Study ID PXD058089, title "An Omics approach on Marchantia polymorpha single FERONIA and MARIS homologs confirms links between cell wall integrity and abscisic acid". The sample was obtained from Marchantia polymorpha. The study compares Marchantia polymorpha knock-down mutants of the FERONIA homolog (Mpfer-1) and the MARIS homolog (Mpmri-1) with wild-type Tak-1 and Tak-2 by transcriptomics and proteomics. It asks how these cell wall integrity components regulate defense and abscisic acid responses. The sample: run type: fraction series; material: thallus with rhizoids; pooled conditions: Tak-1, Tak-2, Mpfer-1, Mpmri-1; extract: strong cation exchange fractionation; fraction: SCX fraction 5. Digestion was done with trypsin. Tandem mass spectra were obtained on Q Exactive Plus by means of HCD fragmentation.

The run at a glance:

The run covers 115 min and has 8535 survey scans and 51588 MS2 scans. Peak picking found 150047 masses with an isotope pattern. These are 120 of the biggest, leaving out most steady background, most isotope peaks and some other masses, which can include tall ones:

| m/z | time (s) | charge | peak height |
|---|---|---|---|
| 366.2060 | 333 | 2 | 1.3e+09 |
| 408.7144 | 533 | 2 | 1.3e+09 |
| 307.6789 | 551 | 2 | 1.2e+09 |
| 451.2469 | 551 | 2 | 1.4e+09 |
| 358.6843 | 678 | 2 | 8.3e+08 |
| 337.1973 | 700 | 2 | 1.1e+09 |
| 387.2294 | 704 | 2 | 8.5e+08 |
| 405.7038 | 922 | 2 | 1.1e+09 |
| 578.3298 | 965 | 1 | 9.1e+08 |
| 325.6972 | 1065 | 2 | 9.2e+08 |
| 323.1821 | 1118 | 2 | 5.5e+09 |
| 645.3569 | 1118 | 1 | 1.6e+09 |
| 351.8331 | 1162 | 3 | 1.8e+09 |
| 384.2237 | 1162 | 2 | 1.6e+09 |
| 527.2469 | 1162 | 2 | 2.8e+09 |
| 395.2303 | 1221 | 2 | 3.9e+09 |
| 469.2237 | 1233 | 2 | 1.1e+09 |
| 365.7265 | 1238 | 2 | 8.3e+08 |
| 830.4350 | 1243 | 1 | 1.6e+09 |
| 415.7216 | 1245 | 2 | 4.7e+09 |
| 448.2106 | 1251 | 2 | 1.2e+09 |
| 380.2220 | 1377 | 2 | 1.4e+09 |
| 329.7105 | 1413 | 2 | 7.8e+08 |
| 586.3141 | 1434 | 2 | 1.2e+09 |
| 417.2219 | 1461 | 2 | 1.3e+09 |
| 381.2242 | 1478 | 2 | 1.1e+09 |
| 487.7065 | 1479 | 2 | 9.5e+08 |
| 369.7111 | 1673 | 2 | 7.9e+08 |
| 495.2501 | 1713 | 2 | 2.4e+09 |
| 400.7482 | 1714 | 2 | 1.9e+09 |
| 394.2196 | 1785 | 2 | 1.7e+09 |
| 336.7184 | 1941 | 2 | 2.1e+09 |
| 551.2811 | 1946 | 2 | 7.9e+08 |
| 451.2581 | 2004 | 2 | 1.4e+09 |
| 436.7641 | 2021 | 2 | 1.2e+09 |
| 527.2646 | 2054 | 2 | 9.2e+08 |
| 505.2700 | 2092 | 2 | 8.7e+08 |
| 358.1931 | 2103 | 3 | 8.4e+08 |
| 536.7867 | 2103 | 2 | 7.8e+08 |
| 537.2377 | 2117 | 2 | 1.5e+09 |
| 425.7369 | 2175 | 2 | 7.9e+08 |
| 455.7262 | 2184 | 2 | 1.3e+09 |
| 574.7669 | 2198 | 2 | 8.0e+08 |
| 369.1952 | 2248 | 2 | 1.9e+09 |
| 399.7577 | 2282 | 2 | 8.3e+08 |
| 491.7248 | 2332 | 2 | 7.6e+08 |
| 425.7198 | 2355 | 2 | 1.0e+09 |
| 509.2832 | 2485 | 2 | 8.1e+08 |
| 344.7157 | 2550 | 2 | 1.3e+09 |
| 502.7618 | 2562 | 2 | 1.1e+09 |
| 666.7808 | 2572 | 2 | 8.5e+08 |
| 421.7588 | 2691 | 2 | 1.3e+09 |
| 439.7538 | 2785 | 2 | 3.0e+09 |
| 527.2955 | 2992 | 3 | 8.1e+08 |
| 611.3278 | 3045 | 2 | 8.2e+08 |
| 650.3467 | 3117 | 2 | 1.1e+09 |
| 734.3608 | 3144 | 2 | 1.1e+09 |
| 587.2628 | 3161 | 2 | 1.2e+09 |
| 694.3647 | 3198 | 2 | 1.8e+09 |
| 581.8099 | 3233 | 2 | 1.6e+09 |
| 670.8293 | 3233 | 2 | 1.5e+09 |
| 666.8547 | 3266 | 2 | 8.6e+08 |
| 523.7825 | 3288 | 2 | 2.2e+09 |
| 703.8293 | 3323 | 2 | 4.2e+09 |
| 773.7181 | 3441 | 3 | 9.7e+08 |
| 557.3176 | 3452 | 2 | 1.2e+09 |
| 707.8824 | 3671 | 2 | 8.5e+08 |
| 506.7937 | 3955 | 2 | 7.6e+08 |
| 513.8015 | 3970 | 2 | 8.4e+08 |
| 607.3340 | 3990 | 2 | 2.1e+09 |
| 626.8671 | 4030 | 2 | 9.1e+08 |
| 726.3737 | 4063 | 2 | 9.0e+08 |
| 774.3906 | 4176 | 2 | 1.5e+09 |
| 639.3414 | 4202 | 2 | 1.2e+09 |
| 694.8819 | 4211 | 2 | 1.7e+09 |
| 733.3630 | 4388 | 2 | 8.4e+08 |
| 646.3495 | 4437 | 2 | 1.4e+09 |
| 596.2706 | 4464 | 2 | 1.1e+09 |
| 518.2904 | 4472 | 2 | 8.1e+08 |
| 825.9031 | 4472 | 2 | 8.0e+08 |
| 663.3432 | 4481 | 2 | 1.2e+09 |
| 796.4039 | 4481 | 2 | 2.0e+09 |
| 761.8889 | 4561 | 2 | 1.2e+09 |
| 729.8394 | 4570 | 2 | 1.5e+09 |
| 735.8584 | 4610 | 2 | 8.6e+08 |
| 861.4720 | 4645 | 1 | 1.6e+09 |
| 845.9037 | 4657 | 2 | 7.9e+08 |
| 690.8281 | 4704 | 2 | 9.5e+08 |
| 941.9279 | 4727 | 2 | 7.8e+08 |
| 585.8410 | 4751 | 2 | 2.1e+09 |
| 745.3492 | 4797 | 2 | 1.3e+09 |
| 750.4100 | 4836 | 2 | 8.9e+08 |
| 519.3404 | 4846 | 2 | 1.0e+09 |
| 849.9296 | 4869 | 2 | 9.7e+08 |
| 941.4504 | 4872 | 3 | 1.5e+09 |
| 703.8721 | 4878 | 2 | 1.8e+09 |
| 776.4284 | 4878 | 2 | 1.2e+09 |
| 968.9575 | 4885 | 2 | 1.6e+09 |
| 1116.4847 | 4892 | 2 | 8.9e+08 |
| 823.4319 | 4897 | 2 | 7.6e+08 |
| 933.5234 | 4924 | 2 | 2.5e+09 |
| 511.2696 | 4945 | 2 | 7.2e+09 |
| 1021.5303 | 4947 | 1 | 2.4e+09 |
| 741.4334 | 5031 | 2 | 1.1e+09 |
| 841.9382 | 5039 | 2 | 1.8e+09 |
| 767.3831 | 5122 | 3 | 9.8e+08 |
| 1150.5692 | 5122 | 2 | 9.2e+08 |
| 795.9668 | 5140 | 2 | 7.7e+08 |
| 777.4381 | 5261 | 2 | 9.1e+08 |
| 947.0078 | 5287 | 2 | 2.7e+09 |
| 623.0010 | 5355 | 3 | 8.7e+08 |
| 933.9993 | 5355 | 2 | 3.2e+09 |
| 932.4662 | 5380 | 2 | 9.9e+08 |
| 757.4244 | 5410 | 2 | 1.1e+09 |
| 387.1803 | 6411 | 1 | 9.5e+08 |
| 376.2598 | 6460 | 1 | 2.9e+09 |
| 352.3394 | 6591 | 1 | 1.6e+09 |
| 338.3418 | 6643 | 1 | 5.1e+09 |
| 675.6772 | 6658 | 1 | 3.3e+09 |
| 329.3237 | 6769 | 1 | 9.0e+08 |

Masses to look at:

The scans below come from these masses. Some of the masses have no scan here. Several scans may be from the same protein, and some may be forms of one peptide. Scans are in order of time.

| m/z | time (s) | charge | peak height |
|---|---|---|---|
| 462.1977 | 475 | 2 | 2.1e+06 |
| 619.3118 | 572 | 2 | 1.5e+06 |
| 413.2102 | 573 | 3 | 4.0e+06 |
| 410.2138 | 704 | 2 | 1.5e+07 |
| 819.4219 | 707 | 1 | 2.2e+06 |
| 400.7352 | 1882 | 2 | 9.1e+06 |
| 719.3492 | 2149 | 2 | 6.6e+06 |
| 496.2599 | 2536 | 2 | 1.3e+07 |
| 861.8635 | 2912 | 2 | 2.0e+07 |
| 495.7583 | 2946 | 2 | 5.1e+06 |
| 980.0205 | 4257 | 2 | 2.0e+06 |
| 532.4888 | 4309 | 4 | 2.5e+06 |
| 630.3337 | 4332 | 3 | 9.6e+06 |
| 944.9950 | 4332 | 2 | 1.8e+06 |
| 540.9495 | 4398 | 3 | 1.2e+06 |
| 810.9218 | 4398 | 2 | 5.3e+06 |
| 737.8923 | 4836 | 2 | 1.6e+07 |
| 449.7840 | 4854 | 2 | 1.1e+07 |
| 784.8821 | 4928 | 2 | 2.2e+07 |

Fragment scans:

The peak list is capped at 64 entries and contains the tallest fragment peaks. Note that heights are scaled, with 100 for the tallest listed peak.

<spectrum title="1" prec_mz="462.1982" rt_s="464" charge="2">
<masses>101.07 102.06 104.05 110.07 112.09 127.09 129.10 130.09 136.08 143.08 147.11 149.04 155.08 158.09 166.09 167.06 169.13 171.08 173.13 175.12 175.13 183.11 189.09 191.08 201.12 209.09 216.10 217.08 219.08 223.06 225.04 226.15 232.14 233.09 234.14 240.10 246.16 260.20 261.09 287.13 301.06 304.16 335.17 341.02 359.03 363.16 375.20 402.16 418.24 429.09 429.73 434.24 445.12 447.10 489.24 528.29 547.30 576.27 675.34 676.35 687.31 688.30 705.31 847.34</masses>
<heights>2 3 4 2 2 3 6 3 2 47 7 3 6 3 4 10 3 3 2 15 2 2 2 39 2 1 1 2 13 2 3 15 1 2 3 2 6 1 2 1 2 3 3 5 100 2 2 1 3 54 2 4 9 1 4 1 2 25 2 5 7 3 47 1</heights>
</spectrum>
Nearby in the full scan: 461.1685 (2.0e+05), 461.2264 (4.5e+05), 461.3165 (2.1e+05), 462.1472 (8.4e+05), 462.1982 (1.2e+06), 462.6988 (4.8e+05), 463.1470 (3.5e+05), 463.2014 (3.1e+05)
Labelled peaks: 102.06: E immonium | 104.05: M immonium | 112.09: R-NH3 immonium | 158.09: y1-NH3 | 175.12: y1 | 191.08: a2 | 219.08: b2 | 287.13: y2-NH3 | 304.16: y2 | 375.20: y3 | 402.16: int. ESNA | 489.24: y4 | 576.27: y5 | 687.31: y6-H2O | 705.31: y6
Peptide: SMESNAER
Confidence: 99%
From: Uncharacterized protein (AXG93_3776s1050, A0A176VWS5)

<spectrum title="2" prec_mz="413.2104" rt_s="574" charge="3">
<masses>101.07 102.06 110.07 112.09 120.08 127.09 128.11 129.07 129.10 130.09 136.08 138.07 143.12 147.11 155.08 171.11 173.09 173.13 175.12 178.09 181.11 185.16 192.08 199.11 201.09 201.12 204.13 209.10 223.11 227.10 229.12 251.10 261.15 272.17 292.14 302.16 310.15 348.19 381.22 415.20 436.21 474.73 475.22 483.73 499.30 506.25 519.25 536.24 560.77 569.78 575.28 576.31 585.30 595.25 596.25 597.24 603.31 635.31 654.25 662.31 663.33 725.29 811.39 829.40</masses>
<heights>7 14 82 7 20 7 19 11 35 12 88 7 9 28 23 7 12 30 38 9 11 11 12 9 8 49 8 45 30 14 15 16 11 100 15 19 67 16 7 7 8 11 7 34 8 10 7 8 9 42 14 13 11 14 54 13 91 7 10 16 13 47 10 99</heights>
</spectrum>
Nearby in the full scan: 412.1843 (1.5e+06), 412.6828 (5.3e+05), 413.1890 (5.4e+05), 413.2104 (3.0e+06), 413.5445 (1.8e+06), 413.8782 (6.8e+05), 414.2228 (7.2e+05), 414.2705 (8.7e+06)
Labelled peaks: 102.06: E immonium | 110.07: H immonium | 127.09: int. PG-CO | 129.10: y1-H2O | 130.09: y1-NH3 | 147.11: y1 | 155.08: int. PG | 173.09: int. TA | 173.13: a2 | 181.11: int. AH-CO | 199.11: int. PE-CO | 201.12: b2 | 204.13: y2 | 209.10: int. AH | 227.10: int. PE | 261.15: y3 | 292.14: int. TAH-H2O | 302.16: y7²⁺ | 310.15: int. TAH | 348.19: y4 | 415.20: y9²⁺ | 474.73: y10-H2O²⁺ | 483.73: y10²⁺ | 506.25: y6 | 519.25: y11²⁺ | 560.77: y12-H2O²⁺ | 569.78: y12²⁺ | 585.30: y7-H2O | 603.31: y7 | 635.31: b6 | 811.39: y9-H2O | 829.40: y9
Peptide: VTAHPEPGTSGGK
Confidence: 99%
From: SM/Sec1-family protein (Mp_3g02060, A0AAF6AWH8)

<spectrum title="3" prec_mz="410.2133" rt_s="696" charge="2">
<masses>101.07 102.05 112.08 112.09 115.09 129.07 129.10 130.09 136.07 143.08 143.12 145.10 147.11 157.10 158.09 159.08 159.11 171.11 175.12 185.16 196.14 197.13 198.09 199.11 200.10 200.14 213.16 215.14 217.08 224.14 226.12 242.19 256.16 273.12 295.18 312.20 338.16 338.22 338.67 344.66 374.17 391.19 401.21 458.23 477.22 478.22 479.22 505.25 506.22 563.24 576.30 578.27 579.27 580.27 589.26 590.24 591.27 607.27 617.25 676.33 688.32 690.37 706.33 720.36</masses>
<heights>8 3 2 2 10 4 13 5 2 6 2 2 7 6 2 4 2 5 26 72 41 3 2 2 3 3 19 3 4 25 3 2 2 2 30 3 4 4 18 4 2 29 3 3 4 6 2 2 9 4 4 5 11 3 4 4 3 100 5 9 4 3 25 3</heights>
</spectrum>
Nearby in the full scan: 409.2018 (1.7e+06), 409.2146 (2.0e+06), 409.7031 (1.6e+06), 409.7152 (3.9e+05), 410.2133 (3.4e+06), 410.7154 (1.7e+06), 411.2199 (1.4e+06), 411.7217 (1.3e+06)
Labelled peaks: 112.09: R-NH3 immonium | 158.09: y1-NH3 | 175.12: y1 | 185.16: a2 | 213.16: b2 | 217.08: int. TD | 273.12: y2-NH3 | 344.66: y6-H2O²⁺ | 374.17: y3-NH3 | 391.19: y3 | 401.21: parent-H2O²⁺ | 506.22: y4 | 589.26: y5-H2O | 590.24: y5-NH3 | 607.27: y5 | 688.32: y6-H2O | 706.33: y6
Peptide: IVTDTDR
Confidence: 99%
From: ATP-dependent Clp protease proteolytic subunit (AXG93_1603s1010, A0A176VUW5)

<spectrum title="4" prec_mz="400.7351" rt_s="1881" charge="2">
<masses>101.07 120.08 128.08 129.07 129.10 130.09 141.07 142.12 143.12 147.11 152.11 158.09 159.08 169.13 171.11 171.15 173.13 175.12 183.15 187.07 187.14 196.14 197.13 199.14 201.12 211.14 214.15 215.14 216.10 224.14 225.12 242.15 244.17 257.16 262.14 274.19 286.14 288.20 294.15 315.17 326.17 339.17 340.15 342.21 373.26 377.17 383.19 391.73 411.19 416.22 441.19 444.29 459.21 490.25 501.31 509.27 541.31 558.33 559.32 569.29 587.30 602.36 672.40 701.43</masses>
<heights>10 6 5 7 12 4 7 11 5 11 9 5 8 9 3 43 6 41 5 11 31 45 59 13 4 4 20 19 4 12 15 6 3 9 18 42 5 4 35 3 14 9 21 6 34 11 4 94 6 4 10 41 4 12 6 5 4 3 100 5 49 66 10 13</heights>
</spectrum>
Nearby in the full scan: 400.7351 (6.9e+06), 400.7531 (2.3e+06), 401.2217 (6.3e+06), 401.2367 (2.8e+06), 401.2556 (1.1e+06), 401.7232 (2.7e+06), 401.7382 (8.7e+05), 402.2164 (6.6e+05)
Labelled peaks: 101.07: a1 | 143.12: int. AV-CO | 158.09: y1-NH3 | 159.08: int. DA-CO | 171.11: int. AV | 171.15: int. VV-CO | 175.12: y1 | 187.07: int. DA | 199.14: int. VV | 214.15: a2 | 224.14: b2-H2O | 225.12: b2-NH3 | 242.15: b2 | 257.16: y2-NH3 | 274.19: y2 | 286.14: int. DAV | 339.17: b3-H2O | 340.15: b3-NH3 | 373.26: y3 | 391.73: parent-H2O²⁺ | 411.19: b4-NH3 | 444.29: y4 | 509.27: b5-H2O | 541.31: y5-H2O | 559.32: y5 | 672.40: y6
Peptide: QLDAVVR
Confidence: 99%
From: SM/Sec1-family protein (Mp_3g02060, A0AAF6AWH8)

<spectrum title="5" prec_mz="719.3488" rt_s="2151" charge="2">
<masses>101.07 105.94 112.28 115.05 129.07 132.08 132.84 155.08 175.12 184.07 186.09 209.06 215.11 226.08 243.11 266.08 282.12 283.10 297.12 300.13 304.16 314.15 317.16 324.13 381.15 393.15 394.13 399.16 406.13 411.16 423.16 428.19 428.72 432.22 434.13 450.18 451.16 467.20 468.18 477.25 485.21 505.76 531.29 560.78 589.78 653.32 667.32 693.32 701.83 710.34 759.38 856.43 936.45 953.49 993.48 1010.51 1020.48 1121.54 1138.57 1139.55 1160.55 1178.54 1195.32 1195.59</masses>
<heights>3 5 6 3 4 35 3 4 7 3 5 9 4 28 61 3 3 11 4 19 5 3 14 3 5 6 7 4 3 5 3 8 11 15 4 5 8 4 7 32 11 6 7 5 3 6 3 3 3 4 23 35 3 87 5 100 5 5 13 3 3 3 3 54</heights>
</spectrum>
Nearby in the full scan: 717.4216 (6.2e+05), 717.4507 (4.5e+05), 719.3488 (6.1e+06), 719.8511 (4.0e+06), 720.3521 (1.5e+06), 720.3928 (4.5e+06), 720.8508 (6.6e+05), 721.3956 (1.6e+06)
Labelled peaks: 101.07: Q immonium | 155.08: int. GP | 175.12: y1 | 186.09: int. QG | 215.11: a2 | 226.08: b2-NH3 | 243.11: b2 | 282.12: b3-H2O | 283.10: b3-NH3 | 300.13: b3 | 304.16: y2 | 314.15: int. QGQ | 411.16: b4-NH3 | 428.19: b4 | 428.72: y7²⁺ | 432.22: y3 | 467.20: b5-H2O | 468.18: b5-NH3 | 477.25: y8²⁺ | 485.21: b5 | 505.76: y9²⁺ | 531.29: y4 | 560.78: y10-H2O²⁺ | 589.78: y11-NH3²⁺ | 653.32: y12-H2O²⁺ | 710.34: parent-H2O²⁺ | 759.38: y6 | 856.43: y7 | 936.45: y8-NH3 | 953.49: y8 | 993.48: y9-NH3 | 1010.51: y9 | 1121.54: y10-NH3 | 1138.57: y10 | 1195.59: y11
Peptide: NQGQGPPPMVQER
Confidence: 99%
From: ATP-dependent Clp protease proteolytic subunit (AXG93_1603s1010, A0A176VUW5)

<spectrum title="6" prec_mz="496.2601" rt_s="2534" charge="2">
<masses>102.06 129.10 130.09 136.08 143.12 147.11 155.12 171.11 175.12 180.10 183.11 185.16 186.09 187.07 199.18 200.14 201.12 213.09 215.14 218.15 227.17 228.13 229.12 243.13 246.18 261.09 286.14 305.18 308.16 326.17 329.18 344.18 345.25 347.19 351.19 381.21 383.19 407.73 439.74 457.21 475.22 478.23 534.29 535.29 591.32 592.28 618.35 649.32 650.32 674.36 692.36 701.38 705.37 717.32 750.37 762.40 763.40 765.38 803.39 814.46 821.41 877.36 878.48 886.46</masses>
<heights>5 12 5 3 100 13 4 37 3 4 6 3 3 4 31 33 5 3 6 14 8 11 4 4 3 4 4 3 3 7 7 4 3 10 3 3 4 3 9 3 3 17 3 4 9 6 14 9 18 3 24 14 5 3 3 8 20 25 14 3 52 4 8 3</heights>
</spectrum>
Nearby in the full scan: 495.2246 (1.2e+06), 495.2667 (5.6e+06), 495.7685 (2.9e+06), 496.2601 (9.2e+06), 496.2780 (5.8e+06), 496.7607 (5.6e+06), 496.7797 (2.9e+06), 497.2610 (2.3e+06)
Labelled peaks: 102.06: E immonium | 129.10: y1-H2O | 130.09: y1-NH3 | 143.12: a2 | 147.11: y1 | 171.11: b2 | 200.14: y2-H2O | 201.12: y2-NH3 | 215.14: int. TL | 218.15: y2 | 229.12: int. VE | 261.09: int. ME | 326.17: int. ETL-H2O | 329.18: y3-H2O | 344.18: int. ETL | 347.19: y3 | 383.19: b4-H2O | 475.22: int. ETLM | 478.23: y4 | 591.32: y5 | 674.36: y6-H2O | 692.36: y6 | 803.39: y7-H2O | 821.41: y7
Peptide: AVETLMEAK
Confidence: 99%
From: SM/Sec1-family protein (Mp_3g02060, A0AAF6AWH8)

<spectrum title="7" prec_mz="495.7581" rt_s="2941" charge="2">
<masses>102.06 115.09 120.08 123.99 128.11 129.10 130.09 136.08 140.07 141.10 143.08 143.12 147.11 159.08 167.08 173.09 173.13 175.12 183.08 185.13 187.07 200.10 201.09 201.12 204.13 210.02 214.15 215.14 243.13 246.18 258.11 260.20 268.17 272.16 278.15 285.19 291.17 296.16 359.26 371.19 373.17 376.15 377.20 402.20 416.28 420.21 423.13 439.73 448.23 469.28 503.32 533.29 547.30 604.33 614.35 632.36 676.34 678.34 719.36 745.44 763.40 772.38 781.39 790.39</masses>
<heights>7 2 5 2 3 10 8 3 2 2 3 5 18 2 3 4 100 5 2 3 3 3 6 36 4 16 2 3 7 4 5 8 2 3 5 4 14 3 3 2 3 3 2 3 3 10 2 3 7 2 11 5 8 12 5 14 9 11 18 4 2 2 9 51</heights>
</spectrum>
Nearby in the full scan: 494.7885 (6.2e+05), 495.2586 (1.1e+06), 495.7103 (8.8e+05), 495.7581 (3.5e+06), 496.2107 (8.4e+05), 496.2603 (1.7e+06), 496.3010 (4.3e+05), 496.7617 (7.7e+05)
Labelled peaks: 102.06: E immonium | 129.10: y1-H2O | 130.09: y1-NH3 | 147.11: y1 | 159.08: int. AD-CO | 173.13: a2 | 185.13: int. LA | 187.07: int. AD | 201.12: b2 | 204.13: y2 | 215.14: int. IE-CO | 243.13: int. IE | 258.11: int. ADA | 272.16: b3 | 291.17: y3 | 371.19: int. LADA | 402.20: y4-H2O | 420.21: y4 | 533.29: y5 | 604.33: y6 | 719.36: y7 | 772.38: y8-H2O | 790.39: y8
Peptide: SLADAIESGK
Confidence: 99%
From: Uncharacterized protein (AXG93_3776s1050, A0A176VWS5)

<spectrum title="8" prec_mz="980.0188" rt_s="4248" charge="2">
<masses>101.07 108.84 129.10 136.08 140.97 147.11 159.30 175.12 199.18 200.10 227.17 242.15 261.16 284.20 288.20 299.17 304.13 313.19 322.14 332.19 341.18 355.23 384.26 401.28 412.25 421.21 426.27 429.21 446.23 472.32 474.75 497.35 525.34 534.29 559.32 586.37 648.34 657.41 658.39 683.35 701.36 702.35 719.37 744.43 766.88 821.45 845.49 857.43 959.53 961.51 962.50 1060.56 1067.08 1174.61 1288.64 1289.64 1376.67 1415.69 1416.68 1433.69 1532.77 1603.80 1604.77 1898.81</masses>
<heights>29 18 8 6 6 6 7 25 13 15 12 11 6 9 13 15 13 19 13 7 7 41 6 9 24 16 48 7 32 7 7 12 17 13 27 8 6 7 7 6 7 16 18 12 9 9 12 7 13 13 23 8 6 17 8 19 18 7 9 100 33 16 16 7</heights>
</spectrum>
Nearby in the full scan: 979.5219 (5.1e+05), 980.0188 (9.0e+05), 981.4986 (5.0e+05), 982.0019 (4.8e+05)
Labelled peaks: 101.07: Q immonium | 175.12: y1 | 199.18: a2 | 200.10: int. QA | 227.17: b2 | 242.15: int. LQ | 288.20: y2 | 299.17: int. QAV | 313.19: int. LQA | 355.23: b3 | 384.26: y3-NH3 | 401.28: y3 | 412.25: int. LQAV | 426.27: b4 | 472.32: y4 | 497.35: a5 | 525.34: b5 | 586.37: y5 | 657.41: y6 | 744.43: y7 | 766.88: y15²⁺ | 845.49: y8 | 857.43: y17-H2O²⁺ | 959.53: y9 | 1060.56: y10 | 1174.61: y11 | 1289.64: y12 | 1376.67: y13 | 1415.69: y14-H2O | 1416.68: y14-NH3 | 1433.69: y14 | 1532.77: y15 | 1603.80: y16
Peptide: ILQAVGSDNTNTSANALIR via the M+1 peak
Confidence: 99%
From: Uncharacterized protein (AXG93_3776s1050, A0A176VWS5)

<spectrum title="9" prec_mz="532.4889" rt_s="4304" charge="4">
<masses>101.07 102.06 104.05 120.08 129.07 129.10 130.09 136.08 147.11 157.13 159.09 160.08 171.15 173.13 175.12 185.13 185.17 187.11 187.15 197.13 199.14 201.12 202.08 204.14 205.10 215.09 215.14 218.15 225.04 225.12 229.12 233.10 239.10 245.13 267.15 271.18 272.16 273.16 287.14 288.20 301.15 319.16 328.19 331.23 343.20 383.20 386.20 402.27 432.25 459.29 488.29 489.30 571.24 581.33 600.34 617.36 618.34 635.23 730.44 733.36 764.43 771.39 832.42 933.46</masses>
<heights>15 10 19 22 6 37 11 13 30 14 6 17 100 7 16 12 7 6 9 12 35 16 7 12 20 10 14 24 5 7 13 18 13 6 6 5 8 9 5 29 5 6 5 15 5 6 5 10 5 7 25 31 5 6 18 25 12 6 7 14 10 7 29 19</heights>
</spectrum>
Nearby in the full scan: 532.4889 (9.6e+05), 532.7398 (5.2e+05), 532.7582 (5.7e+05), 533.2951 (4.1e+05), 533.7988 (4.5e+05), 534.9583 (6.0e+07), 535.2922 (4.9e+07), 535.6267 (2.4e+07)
Labelled peaks: nothing assigned
Peptide: not identified

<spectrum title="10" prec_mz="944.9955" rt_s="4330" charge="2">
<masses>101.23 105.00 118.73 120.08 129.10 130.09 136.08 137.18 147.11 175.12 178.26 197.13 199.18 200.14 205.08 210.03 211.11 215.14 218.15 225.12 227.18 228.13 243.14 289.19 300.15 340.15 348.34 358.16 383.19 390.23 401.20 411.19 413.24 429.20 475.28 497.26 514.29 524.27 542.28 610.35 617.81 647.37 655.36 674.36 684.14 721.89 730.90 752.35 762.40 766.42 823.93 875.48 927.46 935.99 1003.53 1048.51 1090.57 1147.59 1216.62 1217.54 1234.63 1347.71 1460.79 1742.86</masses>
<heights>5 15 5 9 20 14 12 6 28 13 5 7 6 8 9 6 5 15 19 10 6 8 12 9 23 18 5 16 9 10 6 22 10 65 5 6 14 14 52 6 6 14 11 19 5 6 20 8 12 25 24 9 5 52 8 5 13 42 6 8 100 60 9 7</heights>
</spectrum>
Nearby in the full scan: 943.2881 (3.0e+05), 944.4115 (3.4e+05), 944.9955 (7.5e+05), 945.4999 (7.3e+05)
Labelled peaks: 129.10: y1-H2O | 130.09: y1-NH3 | 147.11: y1 | 199.18: int. LL-CO | 200.14: y2-H2O | 215.14: a2 | 218.15: y2 | 225.12: b2-H2O | 227.18: int. LL | 243.14: b2 | 289.19: y3 | 300.15: int. IDA | 340.15: b3-H2O | 358.16: b3 | 390.23: y4 | 401.20: a4 | 411.19: b4-H2O | 413.24: int. IDAL | 429.20: b4 | 514.29: a5 | 524.27: b5-H2O | 542.28: b5 | 617.81: y12²⁺ | 647.37: y6 | 655.36: b6 | 674.36: y13²⁺ | 721.89: y14-H2O²⁺ | 730.90: y14²⁺ | 762.40: y7 | 766.42: y15²⁺ | 823.93: y16²⁺ | 875.48: y8 | 935.99: parent-H2O²⁺ | 1003.53: y9 | 1090.57: y10 | 1147.59: y11 | 1216.62: y12-H2O | 1234.63: y12 | 1347.71: y13 | 1460.79: y14 | 1742.86: b17
Peptide: EIDALLSGSQLDKETAAK
Confidence: 99%
From: Uncharacterized protein (AXG93_1712s1730, A0A176W025)

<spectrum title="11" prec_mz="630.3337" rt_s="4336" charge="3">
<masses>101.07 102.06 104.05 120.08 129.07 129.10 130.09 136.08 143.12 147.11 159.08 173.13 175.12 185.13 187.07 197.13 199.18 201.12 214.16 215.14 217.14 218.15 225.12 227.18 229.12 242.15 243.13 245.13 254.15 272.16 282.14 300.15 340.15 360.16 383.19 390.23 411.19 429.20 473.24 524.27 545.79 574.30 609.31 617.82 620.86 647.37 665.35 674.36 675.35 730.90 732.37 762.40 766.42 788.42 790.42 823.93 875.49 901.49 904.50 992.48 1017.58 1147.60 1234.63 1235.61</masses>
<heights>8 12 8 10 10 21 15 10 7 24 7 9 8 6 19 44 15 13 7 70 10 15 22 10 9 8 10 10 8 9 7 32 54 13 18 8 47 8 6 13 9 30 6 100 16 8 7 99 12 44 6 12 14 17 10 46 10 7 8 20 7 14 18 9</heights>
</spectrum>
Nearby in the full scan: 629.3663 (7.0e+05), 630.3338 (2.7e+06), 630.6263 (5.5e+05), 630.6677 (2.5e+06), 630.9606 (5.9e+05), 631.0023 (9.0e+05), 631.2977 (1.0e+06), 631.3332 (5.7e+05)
The same neutral mass as scan 10, in a different charge state and at about the same time. Recurring here: that scan's y8, y11, y12, y12²⁺, y13²⁺, y14²⁺, y15²⁺ and y16²⁺.
Labelled peaks: 101.07: Q immonium | 102.06: a1 | 129.10: y1-H2O | 130.09: y1-NH3 | 147.11: y1 | 159.08: int. DA-CO | 185.13: int. AL | 187.07: int. DA | 199.18: int. LL-CO | 201.12: y2-NH3 | 214.16: int. QL-CO | 215.14: a2 | 218.15: y2 | 225.12: b2-H2O | 227.18: int. LL | 229.12: int. ID | 242.15: int. QL | 243.13: b2 | 272.16: y3-NH3 | 300.15: int. IDA | 340.15: b3-H2O | 390.23: y4 | 411.19: b4-H2O | 429.20: b4 | 524.27: b5-H2O | 545.79: y10²⁺ | 574.30: y11²⁺ | 609.31: y12-NH3²⁺ | 617.82: y12²⁺ | 647.37: y6 | 665.35: y13-H2O²⁺ | 674.36: y13²⁺ | 730.90: y14²⁺ | 762.40: y7 | 766.42: y15²⁺ | 823.93: y16²⁺ | 875.49: y8 | 1147.60: y11 | 1234.63: y12
Peptide: EIDALLSGSQLDKETAAK
Confidence: 99%
From: Uncharacterized protein (AXG93_1712s1730, A0A176W025)

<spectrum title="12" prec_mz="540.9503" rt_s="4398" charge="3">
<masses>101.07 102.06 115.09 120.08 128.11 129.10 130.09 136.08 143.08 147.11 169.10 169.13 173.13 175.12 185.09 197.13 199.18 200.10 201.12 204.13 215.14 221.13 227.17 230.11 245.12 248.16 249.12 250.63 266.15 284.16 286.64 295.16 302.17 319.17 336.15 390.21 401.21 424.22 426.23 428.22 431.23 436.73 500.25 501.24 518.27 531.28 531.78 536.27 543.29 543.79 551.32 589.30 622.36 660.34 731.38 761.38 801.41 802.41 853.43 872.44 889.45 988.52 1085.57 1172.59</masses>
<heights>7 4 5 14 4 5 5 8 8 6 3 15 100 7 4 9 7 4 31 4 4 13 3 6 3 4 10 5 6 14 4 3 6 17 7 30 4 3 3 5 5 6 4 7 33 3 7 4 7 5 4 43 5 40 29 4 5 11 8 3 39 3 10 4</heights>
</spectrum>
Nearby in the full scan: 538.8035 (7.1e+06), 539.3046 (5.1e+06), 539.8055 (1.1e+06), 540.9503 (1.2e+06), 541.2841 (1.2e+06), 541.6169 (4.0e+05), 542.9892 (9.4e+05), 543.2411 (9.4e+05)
Labelled peaks: 101.07: Q immonium | 115.09: int. AA-CO | 120.08: F immonium | 143.08: int. AA | 169.13: int. PV-CO | 173.13: a2 | 175.12: y1 | 185.09: int. SP | 197.13: int. PV | 200.10: int. AQ | 201.12: b2 | 215.14: int. IT | 221.13: int. TF-CO | 230.11: int. SAA | 245.12: y2-NH3 | 249.12: int. TF | 250.63: y5-H2O²⁺ | 284.16: b3-H2O | 286.64: y6-NH3²⁺ | 295.16: y6²⁺ | 302.17: b3 | 319.17: y3 | 336.15: int. TFS | 390.21: y4 | 426.23: int. PVSAA | 431.23: b4-H2O | 500.25: y5-H2O | 501.24: y5-NH3 | 518.27: y5 | 536.27: b5 | 543.29: y12²⁺ | 589.30: y6 | 660.34: y7 | 731.38: y8 | 801.41: b8-H2O | 802.41: y9 | 872.44: b9-H2O | 889.45: y10 | 988.52: y11 | 1085.57: y12 | 1172.59: y13
Peptide: SITFSPVSAAAAQAGSR
Confidence: 99%
From: SM/Sec1-family protein (Mp_3g02060, A0AAF6AWH8)

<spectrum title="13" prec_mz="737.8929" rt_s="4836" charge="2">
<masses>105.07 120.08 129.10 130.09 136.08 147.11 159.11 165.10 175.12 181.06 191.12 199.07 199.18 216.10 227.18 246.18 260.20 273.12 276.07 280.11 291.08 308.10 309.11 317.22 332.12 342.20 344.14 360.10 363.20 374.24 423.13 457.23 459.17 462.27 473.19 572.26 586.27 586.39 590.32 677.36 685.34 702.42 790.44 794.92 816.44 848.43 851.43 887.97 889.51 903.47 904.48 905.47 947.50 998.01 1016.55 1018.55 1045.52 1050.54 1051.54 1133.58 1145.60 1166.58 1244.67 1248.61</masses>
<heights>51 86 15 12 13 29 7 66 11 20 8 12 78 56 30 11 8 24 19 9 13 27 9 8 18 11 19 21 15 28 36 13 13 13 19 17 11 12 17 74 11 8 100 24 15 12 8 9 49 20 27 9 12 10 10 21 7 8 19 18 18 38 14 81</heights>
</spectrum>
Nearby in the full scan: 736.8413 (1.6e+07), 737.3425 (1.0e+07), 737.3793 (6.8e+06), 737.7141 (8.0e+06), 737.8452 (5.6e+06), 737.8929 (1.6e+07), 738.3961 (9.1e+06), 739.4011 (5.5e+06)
Labelled peaks: 175.12: y1 | 199.18: a2 | 227.18: b2 | 342.20: b3 | 344.14: int. LDD | 360.10: int. DDE | 363.20: y3 | 457.23: b4 | 459.17: int. DDEV | 462.27: y4 | 473.19: int. LDDE | 586.27: b5 | 590.32: y5 | 677.36: y6 | 685.34: b6 | 790.44: y7 | 889.51: y8 | 1018.55: y9 | 1133.58: y10 | 1248.61: y11
Peptide: LLDDEVLSQVTSR
Confidence: 99%
From: Amino acid transporter transmembrane domain-containing protein (AXG93_3256s1690, A0A176VKR4)
Another precursor seems to contribute: SQGYSVGSSLVEDDKLDLAVK (3+, m/z 737.38): 147.11: y1 | 216.10: b2 | 246.18: y2 | 273.12: b3 | 317.22: y3 | 1145.60: y10 | 1244.67: y11

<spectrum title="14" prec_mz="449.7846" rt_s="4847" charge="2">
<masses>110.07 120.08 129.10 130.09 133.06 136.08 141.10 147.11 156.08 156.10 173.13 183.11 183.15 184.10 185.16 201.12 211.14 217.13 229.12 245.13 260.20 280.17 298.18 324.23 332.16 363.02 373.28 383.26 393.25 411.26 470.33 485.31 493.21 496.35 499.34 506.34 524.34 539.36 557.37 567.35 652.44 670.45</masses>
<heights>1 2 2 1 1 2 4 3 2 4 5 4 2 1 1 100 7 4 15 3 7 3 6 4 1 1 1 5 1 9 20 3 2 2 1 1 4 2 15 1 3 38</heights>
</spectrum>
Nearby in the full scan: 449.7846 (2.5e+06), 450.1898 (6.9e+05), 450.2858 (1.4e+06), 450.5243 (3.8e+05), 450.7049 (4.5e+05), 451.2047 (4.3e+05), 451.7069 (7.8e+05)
Labelled peaks: 129.10: y1-H2O | 130.09: y1-NH3 | 147.11: y1 | 183.15: int. PL-CO | 201.12: a2 | 211.14: int. PL | 229.12: b2 | 260.20: y2 | 280.17: int. LSP-H2O | 298.18: int. LSP | 324.23: int. PLI | 373.28: y3 | 383.26: y7-H2O²⁺ | 411.26: int. ILSP | 470.33: y4 | 539.36: y5-H2O | 557.37: y5 | 652.44: y6-H2O | 670.45: y6
Peptide: DILSPLIK
Confidence: 99%
From: SM/Sec1-family protein (Mp_3g02060, A0AAF6AWH8)

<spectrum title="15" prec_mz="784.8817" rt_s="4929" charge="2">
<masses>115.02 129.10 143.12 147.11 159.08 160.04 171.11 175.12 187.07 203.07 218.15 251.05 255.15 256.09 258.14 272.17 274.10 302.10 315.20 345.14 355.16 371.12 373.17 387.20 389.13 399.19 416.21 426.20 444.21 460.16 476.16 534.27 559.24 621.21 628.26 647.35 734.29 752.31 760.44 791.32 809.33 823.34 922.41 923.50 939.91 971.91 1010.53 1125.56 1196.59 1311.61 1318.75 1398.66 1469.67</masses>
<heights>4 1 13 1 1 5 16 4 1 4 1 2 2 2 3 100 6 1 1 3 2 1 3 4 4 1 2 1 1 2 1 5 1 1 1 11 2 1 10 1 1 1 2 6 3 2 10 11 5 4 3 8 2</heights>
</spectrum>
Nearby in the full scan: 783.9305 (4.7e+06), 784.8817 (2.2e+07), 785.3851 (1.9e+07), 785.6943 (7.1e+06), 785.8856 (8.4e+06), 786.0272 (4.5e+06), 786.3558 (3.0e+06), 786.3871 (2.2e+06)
Labelled peaks: 143.12: a2 | 159.08: int. AS | 171.11: b2 | 175.12: y1 | 187.07: int. DA | 203.07: int. SD | 255.15: y2-NH3 | 256.09: int. ASD-H2O | 258.14: b3 | 272.17: y2 | 274.10: int. ASD | 302.10: int. DAD | 345.14: int. ASDA | 355.16: b4-H2O | 373.17: b4 | 387.20: y3 | 389.13: int. SDAD | 416.21: a5 | 426.20: b5-H2O | 444.21: b5 | 534.27: y4 | 559.24: b6 | 628.26: b7-H2O | 647.35: y5 | 760.44: y6 | 791.32: b8-H2O | 809.33: b8 | 922.41: b9 | 923.50: y7 | 1010.53: y8 | 1125.56: y9 | 1196.59: y10 | 1311.61: y11 | 1398.66: y12
Peptide: VASDADSYLLFDPR
Confidence: 99%
From: SM/Sec1-family protein (Mp_3g02060, A0AAF6AWH8)

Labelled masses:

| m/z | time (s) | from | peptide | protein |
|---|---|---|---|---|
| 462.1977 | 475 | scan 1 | SMESNAER | Uncharacterized protein (A0A176VWS5) |
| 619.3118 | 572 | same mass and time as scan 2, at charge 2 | VTAHPEPGTSGGK | SM/Sec1-family protein (A0AAF6AWH8) |
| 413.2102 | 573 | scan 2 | VTAHPEPGTSGGK | SM/Sec1-family protein (A0AAF6AWH8) |
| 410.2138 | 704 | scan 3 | IVTDTDR | ATP-dependent Clp protease proteolytic subunit (A0A176VUW5) |
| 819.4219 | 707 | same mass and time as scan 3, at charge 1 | IVTDTDR | ATP-dependent Clp protease proteolytic subunit (A0A176VUW5) |
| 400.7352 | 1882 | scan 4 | QLDAVVR | SM/Sec1-family protein (A0AAF6AWH8) |
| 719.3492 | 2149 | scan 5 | NQGQGPPPMVQER | ATP-dependent Clp protease proteolytic subunit (A0A176VUW5) |
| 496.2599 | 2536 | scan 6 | AVETLMEAK | SM/Sec1-family protein (A0AAF6AWH8) |
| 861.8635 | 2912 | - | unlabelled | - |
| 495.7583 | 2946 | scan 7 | SLADAIESGK | Uncharacterized protein (A0A176VWS5) |
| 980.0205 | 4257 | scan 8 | ILQAVGSDNTNTSANALIR via the M+1 peak | Uncharacterized protein (A0A176VWS5) |
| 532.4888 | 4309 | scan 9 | unlabelled | - |
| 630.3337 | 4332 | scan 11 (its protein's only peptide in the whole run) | EIDALLSGSQLDKETAAK | Uncharacterized protein (A0A176W025) (rests on one peptide) |
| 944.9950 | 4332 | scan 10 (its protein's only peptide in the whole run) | EIDALLSGSQLDKETAAK | Uncharacterized protein (A0A176W025) (rests on one peptide) |
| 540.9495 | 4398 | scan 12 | SITFSPVSAAAAQAGSR | SM/Sec1-family protein (A0AAF6AWH8) |
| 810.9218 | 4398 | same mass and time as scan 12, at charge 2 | SITFSPVSAAAAQAGSR | SM/Sec1-family protein (A0AAF6AWH8) |
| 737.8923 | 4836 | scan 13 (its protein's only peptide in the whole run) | LLDDEVLSQVTSR | Amino acid transporter transmembrane domain-containing protein (A0A176VKR4) (rests on one peptide) |
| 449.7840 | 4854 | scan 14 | DILSPLIK | SM/Sec1-family protein (A0AAF6AWH8) |
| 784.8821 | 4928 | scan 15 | VASDADSYLLFDPR | SM/Sec1-family protein (A0AAF6AWH8) |

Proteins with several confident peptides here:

- Scans 1, 7 and 8: 3 peptides of Uncharacterized protein (AXG93_3776s1050, A0A176VWS5). These scans cover residues 466-475, 663-681 and 701-708 of its 722 residues.
- Scans 2, 4, 6, 12, 14 and 15: 6 peptides of SM/Sec1-family protein (Mp_3g02060, A0AAF6AWH8). These scans cover residues 9-15, 45-52, 276-288, 472-488 and 525-547 of its 620 residues.
- Scans 3 and 5: 2 peptides of ATP-dependent Clp protease proteolytic subunit (AXG93_1603s1010, A0A176VUW5). These scans cover residues 97-109 and 258-264 of its 299 residues.